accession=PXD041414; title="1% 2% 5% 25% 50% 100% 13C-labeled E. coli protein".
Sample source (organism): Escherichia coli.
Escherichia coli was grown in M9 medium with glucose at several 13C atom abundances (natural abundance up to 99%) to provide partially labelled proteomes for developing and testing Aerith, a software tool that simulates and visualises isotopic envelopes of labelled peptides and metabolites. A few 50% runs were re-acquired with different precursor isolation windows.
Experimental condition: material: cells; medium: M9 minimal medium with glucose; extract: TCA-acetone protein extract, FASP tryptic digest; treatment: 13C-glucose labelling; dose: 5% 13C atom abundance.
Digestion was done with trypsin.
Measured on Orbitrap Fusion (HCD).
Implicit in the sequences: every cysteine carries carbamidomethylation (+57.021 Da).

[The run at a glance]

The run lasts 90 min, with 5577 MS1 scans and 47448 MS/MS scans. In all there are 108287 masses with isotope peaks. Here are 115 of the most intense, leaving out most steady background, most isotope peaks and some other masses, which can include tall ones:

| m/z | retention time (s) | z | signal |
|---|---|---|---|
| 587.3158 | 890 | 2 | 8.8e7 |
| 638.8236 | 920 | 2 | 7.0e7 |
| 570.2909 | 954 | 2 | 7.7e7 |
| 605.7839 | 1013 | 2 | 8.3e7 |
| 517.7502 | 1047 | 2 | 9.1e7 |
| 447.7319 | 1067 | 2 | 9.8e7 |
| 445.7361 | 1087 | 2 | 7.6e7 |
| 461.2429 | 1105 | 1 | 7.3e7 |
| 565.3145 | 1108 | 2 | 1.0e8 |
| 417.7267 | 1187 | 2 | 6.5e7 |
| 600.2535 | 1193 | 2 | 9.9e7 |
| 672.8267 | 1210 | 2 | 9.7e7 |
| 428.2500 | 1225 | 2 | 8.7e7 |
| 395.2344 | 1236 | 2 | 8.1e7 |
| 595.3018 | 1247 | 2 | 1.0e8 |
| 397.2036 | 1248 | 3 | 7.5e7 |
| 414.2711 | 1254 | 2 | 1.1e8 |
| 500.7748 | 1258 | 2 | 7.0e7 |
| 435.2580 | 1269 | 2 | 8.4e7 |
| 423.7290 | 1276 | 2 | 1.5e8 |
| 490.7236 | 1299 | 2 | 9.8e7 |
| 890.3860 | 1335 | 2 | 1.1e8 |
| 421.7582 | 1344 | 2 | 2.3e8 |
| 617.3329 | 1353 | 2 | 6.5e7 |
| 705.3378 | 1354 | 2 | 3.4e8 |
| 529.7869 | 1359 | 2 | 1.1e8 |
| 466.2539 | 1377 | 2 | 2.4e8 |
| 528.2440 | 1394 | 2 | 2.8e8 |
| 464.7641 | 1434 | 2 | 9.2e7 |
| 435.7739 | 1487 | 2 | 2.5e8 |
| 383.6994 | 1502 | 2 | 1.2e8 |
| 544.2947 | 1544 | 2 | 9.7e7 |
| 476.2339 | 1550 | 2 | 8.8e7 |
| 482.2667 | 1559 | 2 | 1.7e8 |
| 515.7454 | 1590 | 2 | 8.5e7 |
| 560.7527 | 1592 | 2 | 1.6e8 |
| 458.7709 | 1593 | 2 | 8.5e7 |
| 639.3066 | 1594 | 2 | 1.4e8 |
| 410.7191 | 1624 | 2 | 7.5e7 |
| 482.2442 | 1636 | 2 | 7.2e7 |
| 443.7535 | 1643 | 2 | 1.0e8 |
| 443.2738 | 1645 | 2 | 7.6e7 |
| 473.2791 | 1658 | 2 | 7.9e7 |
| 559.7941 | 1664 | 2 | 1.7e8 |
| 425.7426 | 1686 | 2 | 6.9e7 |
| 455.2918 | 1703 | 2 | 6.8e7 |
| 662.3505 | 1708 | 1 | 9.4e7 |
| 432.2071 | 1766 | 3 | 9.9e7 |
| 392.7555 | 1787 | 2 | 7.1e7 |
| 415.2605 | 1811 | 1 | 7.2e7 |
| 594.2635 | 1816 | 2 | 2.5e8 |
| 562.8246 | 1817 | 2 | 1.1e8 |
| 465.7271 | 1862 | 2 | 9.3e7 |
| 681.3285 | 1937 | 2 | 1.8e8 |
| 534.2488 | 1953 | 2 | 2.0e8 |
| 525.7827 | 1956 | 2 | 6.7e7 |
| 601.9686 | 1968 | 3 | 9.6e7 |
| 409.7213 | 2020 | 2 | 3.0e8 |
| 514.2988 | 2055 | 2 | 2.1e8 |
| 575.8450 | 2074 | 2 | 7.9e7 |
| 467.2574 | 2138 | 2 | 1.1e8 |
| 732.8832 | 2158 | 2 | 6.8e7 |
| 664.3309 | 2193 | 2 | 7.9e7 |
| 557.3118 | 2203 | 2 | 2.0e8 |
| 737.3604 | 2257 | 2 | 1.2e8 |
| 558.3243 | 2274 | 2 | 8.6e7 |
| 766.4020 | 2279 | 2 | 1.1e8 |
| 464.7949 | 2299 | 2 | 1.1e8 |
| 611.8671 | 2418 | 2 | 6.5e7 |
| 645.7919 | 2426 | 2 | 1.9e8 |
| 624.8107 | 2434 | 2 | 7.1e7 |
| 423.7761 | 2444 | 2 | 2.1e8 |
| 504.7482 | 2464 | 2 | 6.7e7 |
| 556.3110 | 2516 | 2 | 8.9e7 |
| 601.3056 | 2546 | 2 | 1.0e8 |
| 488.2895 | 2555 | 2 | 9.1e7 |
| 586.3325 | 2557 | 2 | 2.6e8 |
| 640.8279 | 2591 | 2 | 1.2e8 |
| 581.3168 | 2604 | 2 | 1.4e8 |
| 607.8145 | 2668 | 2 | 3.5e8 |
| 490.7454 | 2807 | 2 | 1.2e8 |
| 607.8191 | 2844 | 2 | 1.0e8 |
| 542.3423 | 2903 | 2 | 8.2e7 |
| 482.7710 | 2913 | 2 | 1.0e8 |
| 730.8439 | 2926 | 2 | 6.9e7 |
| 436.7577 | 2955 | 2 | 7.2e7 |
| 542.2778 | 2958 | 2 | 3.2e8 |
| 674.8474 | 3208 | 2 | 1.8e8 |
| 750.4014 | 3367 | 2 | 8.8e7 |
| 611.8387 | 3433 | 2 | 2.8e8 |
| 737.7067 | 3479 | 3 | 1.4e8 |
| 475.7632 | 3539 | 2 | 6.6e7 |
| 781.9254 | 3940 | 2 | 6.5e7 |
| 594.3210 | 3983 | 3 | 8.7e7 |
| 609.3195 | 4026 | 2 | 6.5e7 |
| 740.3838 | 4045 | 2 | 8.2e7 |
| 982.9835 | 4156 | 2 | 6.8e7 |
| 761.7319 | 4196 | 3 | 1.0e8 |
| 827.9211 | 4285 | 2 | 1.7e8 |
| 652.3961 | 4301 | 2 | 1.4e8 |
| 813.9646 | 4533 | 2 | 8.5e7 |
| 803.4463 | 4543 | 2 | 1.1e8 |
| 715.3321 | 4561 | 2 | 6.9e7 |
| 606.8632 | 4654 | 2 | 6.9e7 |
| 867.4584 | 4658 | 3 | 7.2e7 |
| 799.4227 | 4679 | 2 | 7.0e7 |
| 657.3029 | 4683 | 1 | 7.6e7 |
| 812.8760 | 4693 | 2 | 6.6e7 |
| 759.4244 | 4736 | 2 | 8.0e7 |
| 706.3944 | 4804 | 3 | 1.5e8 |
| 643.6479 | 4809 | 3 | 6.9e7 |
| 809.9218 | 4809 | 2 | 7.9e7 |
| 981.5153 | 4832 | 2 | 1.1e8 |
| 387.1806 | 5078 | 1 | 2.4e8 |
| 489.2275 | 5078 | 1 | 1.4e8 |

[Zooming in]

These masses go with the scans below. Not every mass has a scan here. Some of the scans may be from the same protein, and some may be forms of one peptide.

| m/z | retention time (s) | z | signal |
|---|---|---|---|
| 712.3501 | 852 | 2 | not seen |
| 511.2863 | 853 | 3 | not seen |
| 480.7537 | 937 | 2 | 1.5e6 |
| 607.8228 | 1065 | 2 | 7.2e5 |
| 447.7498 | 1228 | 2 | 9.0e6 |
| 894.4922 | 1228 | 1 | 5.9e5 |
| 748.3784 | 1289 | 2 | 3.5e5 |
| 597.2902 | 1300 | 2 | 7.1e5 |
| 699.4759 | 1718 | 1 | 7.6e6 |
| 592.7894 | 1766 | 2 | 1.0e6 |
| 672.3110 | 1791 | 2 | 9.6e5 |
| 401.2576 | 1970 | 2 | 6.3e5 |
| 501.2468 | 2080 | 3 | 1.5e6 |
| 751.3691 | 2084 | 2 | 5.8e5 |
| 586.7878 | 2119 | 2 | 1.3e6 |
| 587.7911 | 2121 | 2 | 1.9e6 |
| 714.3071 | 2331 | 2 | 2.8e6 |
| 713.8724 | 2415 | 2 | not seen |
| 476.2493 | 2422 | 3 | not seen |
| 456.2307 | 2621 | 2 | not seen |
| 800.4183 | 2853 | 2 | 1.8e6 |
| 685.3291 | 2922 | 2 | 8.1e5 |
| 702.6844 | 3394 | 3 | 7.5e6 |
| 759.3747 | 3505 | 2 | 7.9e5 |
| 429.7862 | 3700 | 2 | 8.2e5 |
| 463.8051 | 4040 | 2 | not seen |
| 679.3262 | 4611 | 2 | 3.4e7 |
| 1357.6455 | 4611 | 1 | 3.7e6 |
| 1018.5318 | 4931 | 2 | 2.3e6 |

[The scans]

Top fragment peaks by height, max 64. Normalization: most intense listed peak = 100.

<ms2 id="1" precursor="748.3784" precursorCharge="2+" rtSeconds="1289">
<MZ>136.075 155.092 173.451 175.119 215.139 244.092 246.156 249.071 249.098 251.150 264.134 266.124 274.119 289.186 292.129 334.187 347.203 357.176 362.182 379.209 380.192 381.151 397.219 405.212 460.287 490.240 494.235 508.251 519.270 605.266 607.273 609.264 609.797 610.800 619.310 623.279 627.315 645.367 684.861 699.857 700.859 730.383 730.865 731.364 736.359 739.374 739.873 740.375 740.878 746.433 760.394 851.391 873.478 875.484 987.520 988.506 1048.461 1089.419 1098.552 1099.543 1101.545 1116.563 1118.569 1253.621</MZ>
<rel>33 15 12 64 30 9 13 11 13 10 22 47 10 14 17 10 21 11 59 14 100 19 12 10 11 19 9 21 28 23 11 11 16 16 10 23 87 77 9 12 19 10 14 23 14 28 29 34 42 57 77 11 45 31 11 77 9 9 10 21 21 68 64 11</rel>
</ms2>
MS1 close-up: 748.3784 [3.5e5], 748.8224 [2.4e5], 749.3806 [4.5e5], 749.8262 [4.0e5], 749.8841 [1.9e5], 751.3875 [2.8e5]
Peak identities: 175.119: y1 +R, 246.156: y2 +A, 347.203: y3 +T, 460.287: y4 +L, 645.367: y6 +GQ, 760.394: y7 +N[Deamidated], 873.478: y8 +L, 988.506: y9 +D, 1116.563: y10 +Q, 1253.621: y11 +H, 627.315: y11^2, 380.192: b3 +EIH, 508.251: b4 +Q, 623.279: b5 +D, 736.359: b6 +L, 851.391: b7 +N[Deamidated], 1098.552: y10-18, 1099.543: y10-17, 362.182: b3-18, 490.240: b4-18, 605.266: b5-18, 215.139: a2, 739.374: precursor-18^2, 244.092: int QD, 251.150: int IH, 266.124: int HQ, 357.176: int QDL, 379.209: int IHQ, 381.151: int HQD, 494.235: int IHQD, 739.873: precursor-18^2 iso1, 740.375: precursor-18^2 iso2, 740.878: precursor-18^2 iso3
Putative IDs:
#1 EIHQDLN[Deamidated]GQLTAR, 0.99

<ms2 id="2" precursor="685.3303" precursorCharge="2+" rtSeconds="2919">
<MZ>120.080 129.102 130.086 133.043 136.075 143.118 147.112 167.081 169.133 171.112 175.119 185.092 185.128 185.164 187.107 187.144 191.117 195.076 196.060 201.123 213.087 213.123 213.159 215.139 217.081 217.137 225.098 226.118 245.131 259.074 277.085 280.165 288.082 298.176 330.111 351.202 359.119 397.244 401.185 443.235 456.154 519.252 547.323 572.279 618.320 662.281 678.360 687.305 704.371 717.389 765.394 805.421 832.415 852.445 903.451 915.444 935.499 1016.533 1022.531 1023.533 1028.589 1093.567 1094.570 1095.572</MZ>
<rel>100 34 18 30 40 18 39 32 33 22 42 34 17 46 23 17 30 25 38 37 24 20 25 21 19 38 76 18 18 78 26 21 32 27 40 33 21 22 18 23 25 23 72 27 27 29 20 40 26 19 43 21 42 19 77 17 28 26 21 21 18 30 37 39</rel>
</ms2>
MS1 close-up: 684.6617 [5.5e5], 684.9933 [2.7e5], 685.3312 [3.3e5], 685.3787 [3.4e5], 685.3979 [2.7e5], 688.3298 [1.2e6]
Peak identities: 147.112: y1 +K, 351.202: y3 +GF, 547.323: y5 +PV, 678.360: y6 +M, 765.394: y7 +S, 935.499: y9 +GL, 1022.531: y10 +S, 1093.567: y11 +A, 277.085: b2 +EM[Oxidation], 129.102: y1-18, 130.086: y1-17, 213.087: b2-64, 259.074: b2-18, 330.111: b3-18, 120.080: imm. F, 1023.533: y10 iso1, 1094.570: y11 iso1, 1095.572: y11 iso2
Putative IDs:
#1 EM[Oxidation]ASGLSMPVGFK, 0.99

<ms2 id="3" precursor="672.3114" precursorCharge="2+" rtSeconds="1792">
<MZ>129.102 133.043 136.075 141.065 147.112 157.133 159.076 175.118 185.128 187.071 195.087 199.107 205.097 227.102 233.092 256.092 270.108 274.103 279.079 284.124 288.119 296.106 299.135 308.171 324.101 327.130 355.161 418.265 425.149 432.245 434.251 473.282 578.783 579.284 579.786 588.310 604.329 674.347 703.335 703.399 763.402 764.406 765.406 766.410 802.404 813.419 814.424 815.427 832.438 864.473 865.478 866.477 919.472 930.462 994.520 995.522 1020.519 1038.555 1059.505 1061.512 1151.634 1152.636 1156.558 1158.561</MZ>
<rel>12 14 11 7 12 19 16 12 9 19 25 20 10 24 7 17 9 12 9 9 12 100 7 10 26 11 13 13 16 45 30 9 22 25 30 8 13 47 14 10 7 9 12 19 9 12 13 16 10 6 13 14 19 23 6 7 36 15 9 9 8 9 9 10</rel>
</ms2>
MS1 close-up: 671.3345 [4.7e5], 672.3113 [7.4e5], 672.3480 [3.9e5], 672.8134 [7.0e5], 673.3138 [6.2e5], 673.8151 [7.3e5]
Peak identities: 147.112: y1 +K, 418.265: y4 +SAL, 604.329: y6 +AD, 703.399: y7 +V, 832.438: y8 +E, 919.472: y9 +S, 1020.519: y10 +T, 324.101: b2 +CY, 425.149: b3 +T, 129.102: y1-18, 814.424: y8-18, 133.043: a1, 296.106: a2, 256.092: int ADS-18, 274.103: int ADS, 136.075: imm. Y
Putative IDs:
#1 CYTSEVADSALK, 0.99

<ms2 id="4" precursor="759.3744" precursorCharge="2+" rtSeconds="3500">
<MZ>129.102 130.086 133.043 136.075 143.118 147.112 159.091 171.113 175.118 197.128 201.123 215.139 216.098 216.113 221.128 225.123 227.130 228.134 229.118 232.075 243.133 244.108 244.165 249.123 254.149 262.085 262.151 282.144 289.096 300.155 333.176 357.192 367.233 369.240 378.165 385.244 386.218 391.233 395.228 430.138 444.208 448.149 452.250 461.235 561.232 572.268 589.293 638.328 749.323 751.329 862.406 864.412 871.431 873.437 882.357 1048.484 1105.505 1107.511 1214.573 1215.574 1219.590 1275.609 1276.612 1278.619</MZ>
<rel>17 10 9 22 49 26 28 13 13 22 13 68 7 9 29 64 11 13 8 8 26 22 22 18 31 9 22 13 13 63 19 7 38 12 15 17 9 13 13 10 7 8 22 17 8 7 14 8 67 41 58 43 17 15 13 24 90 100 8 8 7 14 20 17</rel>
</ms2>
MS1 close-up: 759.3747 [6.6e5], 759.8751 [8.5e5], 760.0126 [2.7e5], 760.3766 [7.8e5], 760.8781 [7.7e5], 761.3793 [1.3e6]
Peak identities: 147.112: y1 +K, 333.176: y3 +GE, 461.235: y4 +Q, 589.293: y5 +Q, 749.323: y6 +C, 862.406: y7 +I, 1048.484: y8 +W, 1105.505: y9 +G, 1275.609: y11 +GI, 243.133: b2 +EL, 300.155: b3 +G, 129.102: y1-18, 130.086: y1-17, 444.208: y4-17, 572.268: y5-17, 225.123: b2-18, 282.144: b3-18, 395.228: b4-18, 452.250: b5-18, 638.328: b6-18, 215.139: a2, 143.118: int LG-28, 171.113: int LG, 216.113: int GW-28, 228.134: int GIG, 244.108: int GW, 289.096: int CQ, 357.192: int IGW, 133.043: imm. C(cam), 159.091: imm. W, 1276.612: y11 iso1
Putative IDs:
#1 ELGIGWICQQGEK, 0.99

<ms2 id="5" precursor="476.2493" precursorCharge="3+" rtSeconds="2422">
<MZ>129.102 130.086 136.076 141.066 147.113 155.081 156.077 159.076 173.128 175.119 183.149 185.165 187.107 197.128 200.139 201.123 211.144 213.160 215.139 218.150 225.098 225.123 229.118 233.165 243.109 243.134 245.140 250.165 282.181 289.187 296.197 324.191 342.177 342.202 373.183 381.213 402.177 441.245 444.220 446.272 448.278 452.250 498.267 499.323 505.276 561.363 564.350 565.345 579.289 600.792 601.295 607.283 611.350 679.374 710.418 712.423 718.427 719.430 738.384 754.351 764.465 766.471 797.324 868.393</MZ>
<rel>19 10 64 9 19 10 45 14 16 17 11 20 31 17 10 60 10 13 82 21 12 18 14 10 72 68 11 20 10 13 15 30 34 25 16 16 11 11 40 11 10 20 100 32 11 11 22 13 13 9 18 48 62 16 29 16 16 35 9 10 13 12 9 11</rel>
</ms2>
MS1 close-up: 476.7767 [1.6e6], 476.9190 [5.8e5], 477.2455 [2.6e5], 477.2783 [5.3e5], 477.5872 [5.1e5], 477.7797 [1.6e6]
Peak identities: 147.113: y1 +K, 218.150: y2 +A, 289.187: y3 +A, 499.323: y5 +PL, 250.165: y5^2, 402.177: b3 +TYH, 129.102: y1-18, 130.086: y1-17, 200.139: y2-18, 201.123: y2-17, 797.324: b6-18, 136.076: imm. Y
Putative IDs:
#1 TYHYYSLPLAAK, 0.90

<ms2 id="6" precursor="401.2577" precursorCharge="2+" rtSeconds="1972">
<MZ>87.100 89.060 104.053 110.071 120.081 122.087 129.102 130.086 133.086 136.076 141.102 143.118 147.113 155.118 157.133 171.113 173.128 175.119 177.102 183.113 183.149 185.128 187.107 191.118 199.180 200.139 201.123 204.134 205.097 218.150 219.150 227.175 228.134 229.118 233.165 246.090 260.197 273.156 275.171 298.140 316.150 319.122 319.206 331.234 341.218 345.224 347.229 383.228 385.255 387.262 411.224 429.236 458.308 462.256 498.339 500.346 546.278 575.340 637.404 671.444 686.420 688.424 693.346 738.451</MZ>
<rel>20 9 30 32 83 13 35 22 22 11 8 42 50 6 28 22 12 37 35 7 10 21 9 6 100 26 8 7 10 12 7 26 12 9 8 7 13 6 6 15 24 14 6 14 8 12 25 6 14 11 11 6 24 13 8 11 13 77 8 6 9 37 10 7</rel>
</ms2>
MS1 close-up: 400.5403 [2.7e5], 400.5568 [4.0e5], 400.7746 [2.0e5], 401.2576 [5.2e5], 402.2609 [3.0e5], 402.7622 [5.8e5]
Peak identities: 147.113: y1 +K, 260.197: y2 +I, 347.229: y3 +S, 462.256: y4 +D, 575.340: y5 +L, 688.424: y6 +I, 227.175: b2 +II, 129.102: y1-18, 130.086: y1-17, 199.180: a2, 298.140: int LDS-18, 316.150: int LDS, 429.236: int ILDS
Putative IDs:
#1 IILDSIK, 0.99

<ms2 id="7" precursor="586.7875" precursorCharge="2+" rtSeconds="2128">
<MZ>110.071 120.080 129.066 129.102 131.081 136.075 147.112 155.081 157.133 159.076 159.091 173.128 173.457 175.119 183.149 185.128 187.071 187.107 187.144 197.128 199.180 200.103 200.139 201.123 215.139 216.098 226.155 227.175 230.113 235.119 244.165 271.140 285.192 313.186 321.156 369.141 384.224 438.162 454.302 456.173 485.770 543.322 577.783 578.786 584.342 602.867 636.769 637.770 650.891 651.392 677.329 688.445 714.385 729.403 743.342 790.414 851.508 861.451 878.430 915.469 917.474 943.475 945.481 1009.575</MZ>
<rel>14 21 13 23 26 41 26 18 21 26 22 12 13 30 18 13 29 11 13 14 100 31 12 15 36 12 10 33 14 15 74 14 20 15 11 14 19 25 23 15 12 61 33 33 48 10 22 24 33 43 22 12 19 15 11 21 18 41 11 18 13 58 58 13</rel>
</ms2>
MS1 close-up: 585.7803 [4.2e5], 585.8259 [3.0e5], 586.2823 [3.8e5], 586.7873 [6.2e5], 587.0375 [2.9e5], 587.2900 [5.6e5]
Peak identities: 175.119: y1 +R, 543.322: y5, 729.403: y6 +W, 915.469: y8 +GE, 230.113: a2, 577.783: precursor-18^2, 159.091: imm. W
Putative IDs:
#1 QEGEWPTGLR, 0.65

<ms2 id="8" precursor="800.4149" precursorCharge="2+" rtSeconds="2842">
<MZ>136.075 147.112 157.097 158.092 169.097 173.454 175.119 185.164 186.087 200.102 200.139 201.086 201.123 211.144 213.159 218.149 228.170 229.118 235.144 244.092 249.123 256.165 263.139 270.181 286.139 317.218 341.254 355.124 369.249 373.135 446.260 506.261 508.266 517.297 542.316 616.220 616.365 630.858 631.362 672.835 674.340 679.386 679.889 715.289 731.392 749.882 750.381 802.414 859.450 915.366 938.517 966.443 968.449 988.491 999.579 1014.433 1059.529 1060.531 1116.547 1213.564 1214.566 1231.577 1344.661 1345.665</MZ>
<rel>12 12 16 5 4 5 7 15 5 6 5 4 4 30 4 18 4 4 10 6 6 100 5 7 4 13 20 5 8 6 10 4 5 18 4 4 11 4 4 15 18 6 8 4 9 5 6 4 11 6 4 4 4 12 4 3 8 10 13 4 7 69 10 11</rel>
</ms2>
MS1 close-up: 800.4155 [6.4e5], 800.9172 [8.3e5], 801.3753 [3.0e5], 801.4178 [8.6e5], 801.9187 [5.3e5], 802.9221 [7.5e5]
Peak identities: 147.112: y1 +K, 218.149: y2 +A, 317.218: y3 +V, 446.260: y4 +E, 517.297: y5 +A, 616.365: y6 +V, 731.392: y7 +D, 859.450: y8 +Q, 988.491: y9 +E, 1059.529: y10 +A, 1116.547: y11 +G, 1231.577: y12 +N[Deamidated], 1344.661: y13 +I, 672.835: y13^2, 157.097: b2 +VG, 256.165: b3 +V, 369.249: b4 +I, 200.139: y2-18, 201.123: y2-17, 1213.564: y12-18, 966.443: b10-18, 228.170: a3, 341.254: a4, 185.164: int VI-28, 201.086: int AE, 213.159: int VI, 229.118: int IN[Deamidated], 244.092: int QD, 270.181: int GVI, 286.139: int IN[Deamidated]G, 355.124: int EQD-18, 373.135: int EQD, 1345.665: y13 iso1
Putative IDs:
#1 VGVIN[Deamidated]GAEQDVAEVAK, 0.99

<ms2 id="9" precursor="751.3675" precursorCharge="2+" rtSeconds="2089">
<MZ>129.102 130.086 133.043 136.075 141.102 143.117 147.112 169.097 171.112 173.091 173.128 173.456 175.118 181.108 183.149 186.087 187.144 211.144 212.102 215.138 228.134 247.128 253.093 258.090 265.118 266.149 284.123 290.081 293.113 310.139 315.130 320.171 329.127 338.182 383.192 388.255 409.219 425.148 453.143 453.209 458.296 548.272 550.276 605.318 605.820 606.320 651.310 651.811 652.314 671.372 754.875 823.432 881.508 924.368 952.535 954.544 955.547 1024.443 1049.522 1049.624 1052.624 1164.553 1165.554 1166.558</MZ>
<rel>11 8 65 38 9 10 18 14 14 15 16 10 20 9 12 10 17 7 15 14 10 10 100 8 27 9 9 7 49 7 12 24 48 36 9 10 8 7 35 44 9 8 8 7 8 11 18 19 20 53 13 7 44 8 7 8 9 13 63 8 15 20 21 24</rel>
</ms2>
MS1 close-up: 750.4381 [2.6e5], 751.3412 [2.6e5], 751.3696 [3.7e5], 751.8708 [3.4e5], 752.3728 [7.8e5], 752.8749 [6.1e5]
Peak identities: 175.118: y1 +R, 409.219: y3 +YA, 823.432: y7, 1049.522: y9 +PE, 1164.553: y10 +D, 651.310: y11^2 +H, 338.182: b3 +SIH, 453.209: b4 +D, 320.171: b3-18, 173.128: a2, 136.075: imm. Y, 651.811: y11^2 iso1, 652.314: y11^2 iso2, 1165.554: y10 iso1, 1166.558: y10 iso2
Putative IDs:
#1 SIHDPETALEYAR, 0.99

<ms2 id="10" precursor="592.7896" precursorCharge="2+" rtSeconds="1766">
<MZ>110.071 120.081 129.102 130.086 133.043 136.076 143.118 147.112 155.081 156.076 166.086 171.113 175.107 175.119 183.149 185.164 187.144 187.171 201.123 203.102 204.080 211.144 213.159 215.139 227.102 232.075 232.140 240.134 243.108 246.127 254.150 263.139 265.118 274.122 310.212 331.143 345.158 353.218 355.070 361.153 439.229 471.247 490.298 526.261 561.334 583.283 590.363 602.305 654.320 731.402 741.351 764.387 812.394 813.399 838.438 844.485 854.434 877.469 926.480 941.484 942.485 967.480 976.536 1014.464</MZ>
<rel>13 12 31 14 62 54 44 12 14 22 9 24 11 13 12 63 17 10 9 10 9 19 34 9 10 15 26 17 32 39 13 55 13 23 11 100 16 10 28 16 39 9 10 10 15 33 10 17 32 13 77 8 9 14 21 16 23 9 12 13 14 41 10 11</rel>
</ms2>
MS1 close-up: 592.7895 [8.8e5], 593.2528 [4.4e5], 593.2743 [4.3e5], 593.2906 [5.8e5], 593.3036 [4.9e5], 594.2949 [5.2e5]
Peak identities: 156.076: y1 +H, 243.108: y2 +S, 439.229: y4 +PV, 526.261: y5 +S, 583.283: y6 +G, 654.320: y7 +A, 741.351: y8 +S, 854.434: y9 +L, 1014.464: y10 +C, 171.113: b2 +GI, 331.143: b3 +C, 143.118: a2, 361.153: int CLS, 110.071: imm. H, 133.043: imm. C(cam)
Putative IDs:
#1 GICLSAGSPVSH, 0.99

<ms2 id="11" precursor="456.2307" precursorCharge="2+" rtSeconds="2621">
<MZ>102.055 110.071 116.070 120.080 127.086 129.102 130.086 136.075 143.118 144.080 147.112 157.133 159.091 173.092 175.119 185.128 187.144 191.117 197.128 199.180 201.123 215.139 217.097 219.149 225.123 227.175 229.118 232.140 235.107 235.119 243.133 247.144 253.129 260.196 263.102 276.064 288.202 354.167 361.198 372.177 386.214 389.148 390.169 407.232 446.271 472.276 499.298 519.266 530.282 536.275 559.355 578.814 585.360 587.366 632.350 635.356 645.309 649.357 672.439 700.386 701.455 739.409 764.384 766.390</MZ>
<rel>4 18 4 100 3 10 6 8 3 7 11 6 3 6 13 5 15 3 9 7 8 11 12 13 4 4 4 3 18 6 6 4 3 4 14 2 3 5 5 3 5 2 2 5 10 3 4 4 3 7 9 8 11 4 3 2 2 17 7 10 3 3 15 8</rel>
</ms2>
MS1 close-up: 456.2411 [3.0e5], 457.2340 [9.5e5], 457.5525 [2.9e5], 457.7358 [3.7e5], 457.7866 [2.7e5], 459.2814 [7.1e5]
Peak identities: 147.112: y1 +K, 260.196: y2 +L, 407.232: y3 +M[Oxidation], 536.275: y4 +E, 649.357: y5 +L, 764.384: y6 +D, 263.102: b2 +FD, 129.102: y1-18, 130.086: y1-17, 472.276: y4-64, 585.360: y5-64, 700.386: y6-64, 235.107: a2, 390.169: int LEM[Oxidation], 102.055: imm. E, 120.080: imm. F
Putative IDs:
#1 FDLEM[Oxidation]LK, 0.99

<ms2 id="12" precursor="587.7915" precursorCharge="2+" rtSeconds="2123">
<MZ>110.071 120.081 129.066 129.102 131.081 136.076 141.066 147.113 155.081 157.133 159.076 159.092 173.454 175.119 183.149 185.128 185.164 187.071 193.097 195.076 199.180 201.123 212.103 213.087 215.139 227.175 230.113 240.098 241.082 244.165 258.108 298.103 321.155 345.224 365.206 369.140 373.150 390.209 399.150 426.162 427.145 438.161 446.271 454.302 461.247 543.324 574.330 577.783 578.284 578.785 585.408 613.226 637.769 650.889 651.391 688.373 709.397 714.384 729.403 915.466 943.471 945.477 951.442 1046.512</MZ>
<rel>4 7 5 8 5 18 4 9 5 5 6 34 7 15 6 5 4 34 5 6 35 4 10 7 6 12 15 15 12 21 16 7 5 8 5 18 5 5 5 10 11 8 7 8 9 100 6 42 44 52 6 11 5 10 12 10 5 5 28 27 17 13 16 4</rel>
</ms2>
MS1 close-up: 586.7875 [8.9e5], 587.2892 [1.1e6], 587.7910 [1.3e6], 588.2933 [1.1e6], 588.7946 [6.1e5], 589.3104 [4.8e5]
Peak identities: 175.119: y1 +R, 345.224: y3 +GL, 446.271: y4 +T, 543.324: y5 +P, 729.403: y6 +W, 365.206: y6^2, 915.466: y8 +GE, 258.108: b2 +QE, 240.098: b2-18, 241.082: b2-17, 298.103: b3-17, 426.162: b4-18, 427.145: b4-17, 613.226: b5-17, 230.113: a2, 577.783: precursor-18^2, 131.081: int TG-28, 141.066: int TG-18, 159.076: int TG, 187.071: int EG, 373.150: int GEW, 159.092: imm. W, 578.284: precursor-18^2 iso1, 578.785: precursor-18^2 iso2
Putative IDs:
#1 QEGEWPTGLR selected as M+2, 0.99

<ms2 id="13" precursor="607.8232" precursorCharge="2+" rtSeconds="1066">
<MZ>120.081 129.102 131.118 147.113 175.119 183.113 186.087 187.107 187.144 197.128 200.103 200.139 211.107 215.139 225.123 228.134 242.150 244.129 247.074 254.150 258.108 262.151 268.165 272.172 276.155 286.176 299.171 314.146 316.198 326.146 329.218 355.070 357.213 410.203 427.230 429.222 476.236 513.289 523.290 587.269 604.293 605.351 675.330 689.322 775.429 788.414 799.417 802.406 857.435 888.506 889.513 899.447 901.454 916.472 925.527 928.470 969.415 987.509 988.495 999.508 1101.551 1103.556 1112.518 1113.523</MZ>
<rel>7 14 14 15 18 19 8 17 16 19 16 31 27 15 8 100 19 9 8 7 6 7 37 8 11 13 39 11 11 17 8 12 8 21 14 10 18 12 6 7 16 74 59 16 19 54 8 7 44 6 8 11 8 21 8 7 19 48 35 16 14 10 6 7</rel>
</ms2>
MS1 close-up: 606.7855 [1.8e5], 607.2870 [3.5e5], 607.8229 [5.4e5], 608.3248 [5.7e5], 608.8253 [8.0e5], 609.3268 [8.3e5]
Peak identities: 147.113: y1 +K, 276.155: y2 +E, 476.236: y4 +AE, 604.293: y5 +Q, 675.330: y6 +A, 788.414: y7 +L, 916.472: y8 +Q, 987.509: y9 +A, 1101.551: y10 +N, 228.134: b2 +LN, 299.171: b3 +A, 427.230: b4 +Q, 129.102: y1-18, 587.269: y5-17, 899.447: y8-17, 211.107: b2-17, 410.203: b4-17, 523.290: b5-17, 200.139: a2, 186.087: int NA, 200.103: int AQ, 242.150: int QL, 314.146: int NAQ
Putative IDs:
#1 LNAQLAQAEEK, 0.99

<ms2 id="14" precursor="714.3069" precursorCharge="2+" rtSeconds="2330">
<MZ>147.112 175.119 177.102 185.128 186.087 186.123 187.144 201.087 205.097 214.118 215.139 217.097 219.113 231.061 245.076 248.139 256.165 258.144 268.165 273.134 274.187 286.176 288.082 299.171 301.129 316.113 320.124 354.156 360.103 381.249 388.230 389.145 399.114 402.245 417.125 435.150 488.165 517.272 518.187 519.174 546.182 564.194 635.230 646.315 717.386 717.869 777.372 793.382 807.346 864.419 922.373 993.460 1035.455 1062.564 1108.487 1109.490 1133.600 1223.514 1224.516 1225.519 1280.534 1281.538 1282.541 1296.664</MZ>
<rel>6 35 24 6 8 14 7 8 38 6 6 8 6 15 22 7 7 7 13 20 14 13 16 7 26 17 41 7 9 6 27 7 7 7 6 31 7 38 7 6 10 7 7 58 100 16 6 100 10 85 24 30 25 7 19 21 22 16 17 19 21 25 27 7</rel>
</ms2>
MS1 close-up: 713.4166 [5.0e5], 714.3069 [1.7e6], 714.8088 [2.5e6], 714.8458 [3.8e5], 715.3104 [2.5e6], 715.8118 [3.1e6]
Peak identities: 175.119: y1 +R, 274.187: y2 +V, 388.230: y3 +N, 517.272: y4 +E, 646.315: y5 +E, 793.382: y6 +F, 864.419: y7 +A, 993.460: y8 +E, 1108.487: y9 +D, 1223.514: y10 +D, 1280.534: y11 +G, 205.097: b2 +FG, 320.124: b3 +D, 435.150: b4 +D, 564.194: b5 +E, 635.230: b6 +A, 546.182: b5-18, 177.102: a2, 186.123: int NV-28, 201.087: int EA, 214.118: int NV, 219.113: int AF, 231.061: int DD, 245.076: int DE, 288.082: int GDD, 316.113: int DEA, 360.103: int DDE, 417.125: int GDDE, 1109.490: y9 iso1, 1224.516: y10 iso1, 1225.519: y10 iso2, 1281.538: y11 iso1, 1282.541: y11 iso2
Putative IDs:
#1 FGDDEAFEENVR, 0.99

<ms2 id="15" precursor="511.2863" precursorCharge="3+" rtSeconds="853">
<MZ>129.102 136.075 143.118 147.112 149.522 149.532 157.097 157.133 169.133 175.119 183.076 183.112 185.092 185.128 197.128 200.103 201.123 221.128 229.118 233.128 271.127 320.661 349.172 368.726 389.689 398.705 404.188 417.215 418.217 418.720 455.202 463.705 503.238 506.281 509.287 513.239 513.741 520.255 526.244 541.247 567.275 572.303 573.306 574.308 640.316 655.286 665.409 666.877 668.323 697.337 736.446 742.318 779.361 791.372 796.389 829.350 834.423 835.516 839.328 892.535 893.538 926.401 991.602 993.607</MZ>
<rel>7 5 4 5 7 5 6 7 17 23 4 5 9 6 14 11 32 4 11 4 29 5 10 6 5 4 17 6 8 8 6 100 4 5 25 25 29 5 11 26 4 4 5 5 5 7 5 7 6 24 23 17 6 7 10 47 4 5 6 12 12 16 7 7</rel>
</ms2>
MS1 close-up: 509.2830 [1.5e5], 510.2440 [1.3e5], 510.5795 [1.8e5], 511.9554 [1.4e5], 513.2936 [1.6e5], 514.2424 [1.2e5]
Peak identities: 175.119: y1 +R, 404.188: y3 +ND, 541.247: y4 +H, 271.127: y4^2, 640.316: y5 +V, 320.661: y5^2, 697.337: y6 +G, 349.172: y6^2, 398.705: y7^2 +V, 666.877: y12^2, 200.103: b2 +AQ, 665.409: b6, 736.446: b7 +A, 368.726: b7^2, 835.516: b8 +V, 892.535: b9 +G, 991.602: b10 +V, 183.076: b2-17, 893.538: b9 iso1
Putative IDs:
#1 AQVRPLAVGVHNDR, 0.99

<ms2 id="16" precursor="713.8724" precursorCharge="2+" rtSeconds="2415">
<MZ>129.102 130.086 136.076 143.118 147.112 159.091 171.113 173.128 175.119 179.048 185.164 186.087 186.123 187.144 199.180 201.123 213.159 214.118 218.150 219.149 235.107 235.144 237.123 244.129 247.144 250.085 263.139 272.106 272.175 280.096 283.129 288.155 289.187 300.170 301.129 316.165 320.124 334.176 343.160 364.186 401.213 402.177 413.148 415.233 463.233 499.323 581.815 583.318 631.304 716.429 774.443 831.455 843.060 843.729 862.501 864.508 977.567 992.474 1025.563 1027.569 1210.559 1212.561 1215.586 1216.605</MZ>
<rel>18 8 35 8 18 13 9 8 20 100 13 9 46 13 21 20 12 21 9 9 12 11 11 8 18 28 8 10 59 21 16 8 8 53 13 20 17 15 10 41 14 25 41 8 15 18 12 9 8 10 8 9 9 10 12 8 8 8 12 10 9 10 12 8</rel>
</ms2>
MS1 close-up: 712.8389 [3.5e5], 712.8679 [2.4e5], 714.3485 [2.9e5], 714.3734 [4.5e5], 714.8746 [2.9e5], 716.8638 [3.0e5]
The same neutral mass as scan 5, in a different charge state and at about the same time. The peaks in common include that scan's b3, y1, y2, y3 and y5.
Peak identities: 147.112: y1 +K, 218.150: y2 +A, 289.187: y3 +A, 499.323: y5 +PL, 862.501: y8 +YSL, 1025.563: y9 +Y, 581.815: y10^2 +H, 402.177: b3 +TYH, 129.102: y1-18, 130.086: y1-17, 201.123: y2-17, 237.123: a2, 136.076: imm. Y
Putative IDs:
#1 TYHYYSLPLAAK, 0.99

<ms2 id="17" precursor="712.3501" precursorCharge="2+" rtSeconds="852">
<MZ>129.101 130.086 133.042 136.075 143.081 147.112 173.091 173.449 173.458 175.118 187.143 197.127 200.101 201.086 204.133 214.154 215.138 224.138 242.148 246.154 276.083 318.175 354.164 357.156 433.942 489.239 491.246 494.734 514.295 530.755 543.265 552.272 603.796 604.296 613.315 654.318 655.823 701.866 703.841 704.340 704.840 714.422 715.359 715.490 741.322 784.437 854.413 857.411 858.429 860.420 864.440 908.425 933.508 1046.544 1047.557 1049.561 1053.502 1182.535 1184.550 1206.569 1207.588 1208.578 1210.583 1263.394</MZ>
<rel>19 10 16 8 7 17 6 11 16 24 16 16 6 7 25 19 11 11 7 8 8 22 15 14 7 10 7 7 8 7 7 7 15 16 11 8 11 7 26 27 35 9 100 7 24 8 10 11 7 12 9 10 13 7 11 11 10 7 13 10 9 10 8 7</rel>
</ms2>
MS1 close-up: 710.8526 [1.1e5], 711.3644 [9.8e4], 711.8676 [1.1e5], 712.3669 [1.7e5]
Peak identities: 175.118: y1 +R, 489.239: y4 +ANE, 741.322: y6 +HD, 854.413: y7 +L, 1053.502: y9 +AQ, 1182.535: y10 +E, 242.148: b2 +QL, 224.138: b2-18, 354.164: b3-17, 552.272: b5-18, 214.154: a2, 703.841: precursor-17^2, 704.340: precursor-17^2 iso1, 704.840: precursor-17^2 iso2
Putative IDs:
#1 QLEAQLHDANER, 0.99

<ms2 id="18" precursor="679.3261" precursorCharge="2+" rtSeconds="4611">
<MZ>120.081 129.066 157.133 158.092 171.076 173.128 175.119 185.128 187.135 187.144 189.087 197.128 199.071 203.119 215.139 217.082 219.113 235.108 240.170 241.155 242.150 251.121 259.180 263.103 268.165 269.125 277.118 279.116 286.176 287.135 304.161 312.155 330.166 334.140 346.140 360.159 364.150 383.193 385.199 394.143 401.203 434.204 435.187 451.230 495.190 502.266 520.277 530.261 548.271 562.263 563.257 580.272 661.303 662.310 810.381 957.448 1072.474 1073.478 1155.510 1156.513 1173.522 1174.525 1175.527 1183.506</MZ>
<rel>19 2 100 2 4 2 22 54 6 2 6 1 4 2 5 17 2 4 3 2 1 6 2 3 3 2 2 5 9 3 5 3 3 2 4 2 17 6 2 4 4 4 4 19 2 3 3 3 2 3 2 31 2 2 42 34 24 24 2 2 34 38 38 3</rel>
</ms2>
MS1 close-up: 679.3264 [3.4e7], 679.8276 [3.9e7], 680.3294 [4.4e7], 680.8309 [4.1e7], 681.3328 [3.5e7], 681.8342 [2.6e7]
Peak identities: 175.119: y1 +R, 304.161: y2 +E, 451.230: y3 +F, 580.272: y4 +E, 810.381: y6 +MV, 957.448: y7 +F, 1072.474: y8 +D, 1173.522: y9 +T, 185.128: b2 +AL, 286.176: b3 +T, 401.203: b4 +D, 548.271: b5 +F, 158.092: y1-17, 287.135: y2-17, 434.204: y3-17, 562.263: y4-18, 662.310: y5-17, 1155.510: y9-18, 268.165: b3-18, 383.193: b4-18, 530.261: b5-18, 661.303: b6-18, 157.133: a2, 520.277: a5, 187.144: int LT-28, 189.087: int TD-28, 197.128: int LT-18, 199.071: int TD-18, 215.139: int LT, 217.082: int TD, 235.108: int DF-28, 251.121: int FM-28, 263.103: int DF, 277.118: int EF, 279.116: int FM, 312.155: int LTD-18, 330.166: int LTD, 346.140: int TDF-18, 360.159: int MVE, 364.150: int TDF, 394.143: int DFM, 495.190: int TDFM, 120.081: imm. F, 1073.478: y8 iso1, 1156.513: y9-18 iso1, 1174.525: y9 iso1, 1175.527: y9 iso2
Putative IDs:
#1 ALTDFMVEFER, 0.99

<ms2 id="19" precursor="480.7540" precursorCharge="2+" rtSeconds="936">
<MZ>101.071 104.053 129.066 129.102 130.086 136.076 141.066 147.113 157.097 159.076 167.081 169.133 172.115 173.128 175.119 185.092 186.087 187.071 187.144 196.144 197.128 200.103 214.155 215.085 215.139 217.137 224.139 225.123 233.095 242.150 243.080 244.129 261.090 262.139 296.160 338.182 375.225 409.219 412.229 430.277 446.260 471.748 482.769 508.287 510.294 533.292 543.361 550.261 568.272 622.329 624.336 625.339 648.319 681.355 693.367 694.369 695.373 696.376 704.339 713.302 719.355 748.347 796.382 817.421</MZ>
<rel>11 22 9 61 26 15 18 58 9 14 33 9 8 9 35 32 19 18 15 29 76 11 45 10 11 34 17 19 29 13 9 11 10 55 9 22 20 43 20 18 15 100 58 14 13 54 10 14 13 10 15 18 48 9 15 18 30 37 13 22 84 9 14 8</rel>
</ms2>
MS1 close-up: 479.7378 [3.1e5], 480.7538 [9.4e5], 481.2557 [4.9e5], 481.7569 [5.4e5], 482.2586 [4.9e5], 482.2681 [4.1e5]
Peak identities: 147.113: y1 +K, 262.139: y2 +D, 375.225: y3 +L, 446.260: y4 +A, 533.292: y5 +S, 648.319: y6 +D, 719.355: y7 +A, 242.150: b2 +QL, 129.102: y1-18, 130.086: y1-17, 244.129: y2-18, 224.139: b2-18, 225.123: b2-17, 296.160: b3-17, 568.272: b6-18, 681.355: b7-18, 796.382: b8-18, 101.071: a1, 214.155: a2, 471.748: precursor-18^2
Putative IDs:
#1 QLADSALDK, 0.99

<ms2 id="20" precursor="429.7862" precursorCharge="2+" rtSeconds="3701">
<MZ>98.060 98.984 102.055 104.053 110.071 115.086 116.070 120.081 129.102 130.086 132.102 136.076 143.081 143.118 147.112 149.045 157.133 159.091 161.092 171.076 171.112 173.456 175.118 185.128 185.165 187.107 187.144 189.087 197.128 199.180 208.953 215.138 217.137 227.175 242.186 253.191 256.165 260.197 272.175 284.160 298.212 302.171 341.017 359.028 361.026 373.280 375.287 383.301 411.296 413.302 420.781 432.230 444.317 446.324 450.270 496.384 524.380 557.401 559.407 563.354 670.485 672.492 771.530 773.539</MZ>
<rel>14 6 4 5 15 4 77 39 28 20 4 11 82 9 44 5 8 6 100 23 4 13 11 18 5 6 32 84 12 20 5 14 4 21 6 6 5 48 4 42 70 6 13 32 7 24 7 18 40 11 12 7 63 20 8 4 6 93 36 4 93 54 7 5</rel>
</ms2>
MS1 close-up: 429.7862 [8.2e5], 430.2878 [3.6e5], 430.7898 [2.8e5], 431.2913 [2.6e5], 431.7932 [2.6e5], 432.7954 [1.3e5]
Peak identities: 147.112: y1 +K, 260.197: y2 +L, 373.280: y3 +L, 444.317: y4 +A, 557.401: y5 +L, 670.485: y6 +L, 771.530: y7 +T, 189.087: b2 +ST, 302.171: b3 +L, 129.102: y1-18, 130.086: y1-17, 242.186: y2-18, 171.076: b2-18, 284.160: b3-18, 161.092: a2, 420.781: precursor-18^2, 157.133: int LA-28, 185.128: int LA, 187.144: int TL-28, 197.128: int TL-18, 199.180: int LL-28, 215.138: int TL, 227.175: int LL, 298.212: int LLA, 411.296: int LLAL
Putative IDs:
#1 STLLALLK, 0.99

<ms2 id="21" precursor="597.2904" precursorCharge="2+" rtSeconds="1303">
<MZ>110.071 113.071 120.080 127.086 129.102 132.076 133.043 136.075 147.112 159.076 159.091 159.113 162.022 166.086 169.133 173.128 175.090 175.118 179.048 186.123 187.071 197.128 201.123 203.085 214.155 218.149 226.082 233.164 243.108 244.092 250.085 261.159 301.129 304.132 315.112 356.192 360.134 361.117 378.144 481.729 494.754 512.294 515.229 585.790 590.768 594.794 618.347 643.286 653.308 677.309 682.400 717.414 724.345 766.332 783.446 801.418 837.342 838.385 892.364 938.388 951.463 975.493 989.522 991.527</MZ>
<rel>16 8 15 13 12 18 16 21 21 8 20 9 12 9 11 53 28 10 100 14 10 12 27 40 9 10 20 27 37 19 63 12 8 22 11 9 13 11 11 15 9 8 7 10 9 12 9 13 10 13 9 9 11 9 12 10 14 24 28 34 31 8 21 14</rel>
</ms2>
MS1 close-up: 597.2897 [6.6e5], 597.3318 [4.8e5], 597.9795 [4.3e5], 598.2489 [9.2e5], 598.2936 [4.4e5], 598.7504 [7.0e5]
Peak identities: 147.112: y1 +K, 218.149: y2 +A, 653.308: y6, 724.345: y7 +A, 838.385: y8 +N, 951.463: y9 +L, 243.108: b2 +NQ, 356.192: b3 +L, 129.102: y1-18, 201.123: y2-17, 226.082: b2-17, 120.080: imm. F, 133.043: imm. C(cam)
Putative IDs:
#1 NQLNAGCFAAK, 0.99

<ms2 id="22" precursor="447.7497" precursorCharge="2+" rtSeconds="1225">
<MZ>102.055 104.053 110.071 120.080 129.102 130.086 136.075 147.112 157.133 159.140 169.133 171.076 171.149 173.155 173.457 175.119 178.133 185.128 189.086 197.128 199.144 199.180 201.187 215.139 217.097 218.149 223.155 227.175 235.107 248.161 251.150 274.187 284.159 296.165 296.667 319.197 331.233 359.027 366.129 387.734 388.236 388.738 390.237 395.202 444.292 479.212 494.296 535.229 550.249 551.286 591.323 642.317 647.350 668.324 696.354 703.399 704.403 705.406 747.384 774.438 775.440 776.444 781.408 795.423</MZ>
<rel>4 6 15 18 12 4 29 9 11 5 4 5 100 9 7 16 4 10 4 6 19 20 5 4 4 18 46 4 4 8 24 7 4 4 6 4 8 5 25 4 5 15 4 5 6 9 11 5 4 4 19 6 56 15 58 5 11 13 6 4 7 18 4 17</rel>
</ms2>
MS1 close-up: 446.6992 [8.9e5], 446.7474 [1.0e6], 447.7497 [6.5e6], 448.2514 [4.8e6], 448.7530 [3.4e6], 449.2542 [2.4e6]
Peak identities: 147.112: y1 +K, 218.149: y2 +A, 331.233: y3 +L, 494.296: y4 +Y, 696.354: y6 +SD, 795.423: y7 +V, 199.144: b2 +VV, 129.102: y1-18, 130.086: y1-17, 171.149: a2, 366.129: int SDY, 479.212: int SDYL, 136.075: imm. Y
Putative IDs:
#1 VVSDYLAK, 0.99

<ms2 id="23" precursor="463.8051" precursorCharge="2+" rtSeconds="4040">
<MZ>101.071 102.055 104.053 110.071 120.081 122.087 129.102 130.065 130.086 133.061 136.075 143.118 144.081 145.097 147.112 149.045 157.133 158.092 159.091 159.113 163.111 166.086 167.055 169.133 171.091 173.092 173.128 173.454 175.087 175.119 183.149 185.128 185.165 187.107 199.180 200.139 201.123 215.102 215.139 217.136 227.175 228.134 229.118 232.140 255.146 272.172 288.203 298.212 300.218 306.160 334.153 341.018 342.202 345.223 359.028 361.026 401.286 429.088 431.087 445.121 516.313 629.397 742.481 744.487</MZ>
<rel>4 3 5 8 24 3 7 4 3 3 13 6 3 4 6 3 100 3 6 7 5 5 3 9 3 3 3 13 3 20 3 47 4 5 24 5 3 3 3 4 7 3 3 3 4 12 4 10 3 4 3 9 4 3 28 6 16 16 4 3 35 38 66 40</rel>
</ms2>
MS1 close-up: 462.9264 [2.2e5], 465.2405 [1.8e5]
Peak identities: 175.119: y1 +R, 288.203: y2 +I, 401.286: y3 +L, 516.313: y4 +D, 629.397: y5 +I, 742.481: y6 +L, 185.128: b2 +AI, 298.212: b3 +L, 158.092: y1-17, 157.133: a2, 199.180: int IL-28, 201.123: int ID-28, 227.175: int IL, 229.118: int ID, 342.202: int LID
Putative IDs:
#1 AILIDLIR, 0.99

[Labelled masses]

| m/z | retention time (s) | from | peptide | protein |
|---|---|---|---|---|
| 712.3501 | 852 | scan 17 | QLEAQLHDANER | yheS |
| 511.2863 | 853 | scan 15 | AQVRPLAVGVHNDR | metL |
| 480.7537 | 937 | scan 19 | QLADSALDK | serC |
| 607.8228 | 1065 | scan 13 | LNAQLAQAEEK | yheS |
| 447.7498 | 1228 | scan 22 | VVSDYLAK | acnA |
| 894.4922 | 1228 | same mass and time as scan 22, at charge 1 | VVSDYLAK | acnA |
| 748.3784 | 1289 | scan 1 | EIHQDLN[Deamidated]GQLTAR | aroF |
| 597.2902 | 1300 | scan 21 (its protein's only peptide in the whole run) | NQLNAGCFAAK | moeB (rests on one peptide) |
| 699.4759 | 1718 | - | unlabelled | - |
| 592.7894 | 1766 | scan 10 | GICLSAGSPVSH | dhaM |
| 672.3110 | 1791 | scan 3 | CYTSEVADSALK | metL |
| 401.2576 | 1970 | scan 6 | IILDSIK | yheS |
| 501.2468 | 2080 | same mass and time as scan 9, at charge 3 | SIHDPETALEYAR | aroF |
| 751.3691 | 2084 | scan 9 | SIHDPETALEYAR | aroF |
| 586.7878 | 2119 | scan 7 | QEGEWPTGLR (uncertain) | lepB, if the peptide is right |
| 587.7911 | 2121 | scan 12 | QEGEWPTGLR selected as M+2 | lepB |
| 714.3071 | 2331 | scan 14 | FGDDEAFEENVR | acnA |
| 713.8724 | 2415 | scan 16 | TYHYYSLPLAAK | acnA |
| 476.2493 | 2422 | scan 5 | TYHYYSLPLAAK | acnA |
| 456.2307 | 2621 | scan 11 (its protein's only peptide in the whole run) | FDLEM[Oxidation]LK | hdeD (rests on one peptide) |
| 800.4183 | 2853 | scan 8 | VGVIN[Deamidated]GAEQDVAEVAK | nlpA |
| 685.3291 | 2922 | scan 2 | EM[Oxidation]ASGLSMPVGFK | aroF |
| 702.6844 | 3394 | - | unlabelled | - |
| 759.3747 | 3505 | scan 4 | ELGIGWICQQGEK | dhaM |
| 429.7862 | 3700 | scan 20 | STLLALLK | yheS |
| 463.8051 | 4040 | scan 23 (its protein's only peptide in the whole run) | AILIDLIR | mscK (rests on one peptide) |
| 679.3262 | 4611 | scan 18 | ALTDFMVEFER | serC |
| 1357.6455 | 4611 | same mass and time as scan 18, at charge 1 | ALTDFMVEFER | serC |
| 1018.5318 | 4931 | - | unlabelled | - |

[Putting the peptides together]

- Scans 1, 2 and 9: 3 peptides of Phospho-2-dehydro-3-deoxyheptonate aldolase, Tyr-sensitive (aroF, P00888). These scans cover residues 63-75, 175-187 and 342-354 of its 356 residues.
- Scans 3 and 15: 2 peptides of Bifunctional aspartokinase/homoserine dehydrogenase 2 (metL, P00562). These scans cover residues 344-357 and 363-374 of its 810 residues.
- Scans 4 and 10: 2 peptides of PEP-dependent dihydroxyacetone kinase, phosphoryl donor subunit DhaM (dhaM, P37349). These scans cover residues 419-430 and 437-449 of its 472 residues.
- Scans 5, 14, 16 and 22: 3 peptides of Aconitate hydratase A (acnA, P25516). These scans cover residues 19-30, 136-147 and 475-482 of its 891 residues.
- Scans 6, 13, 17 and 20: 4 peptides of Probable ATP-binding protein YheS (yheS, P63390). These scans cover residues 41-48, 93-104, 326-332 and 574-584 of its 637 residues.
- Scans 18 and 19: 2 peptides of Phosphoserine aminotransferase (serC, P23721). These scans cover residues 303-311 and 349-359 of its 362 residues.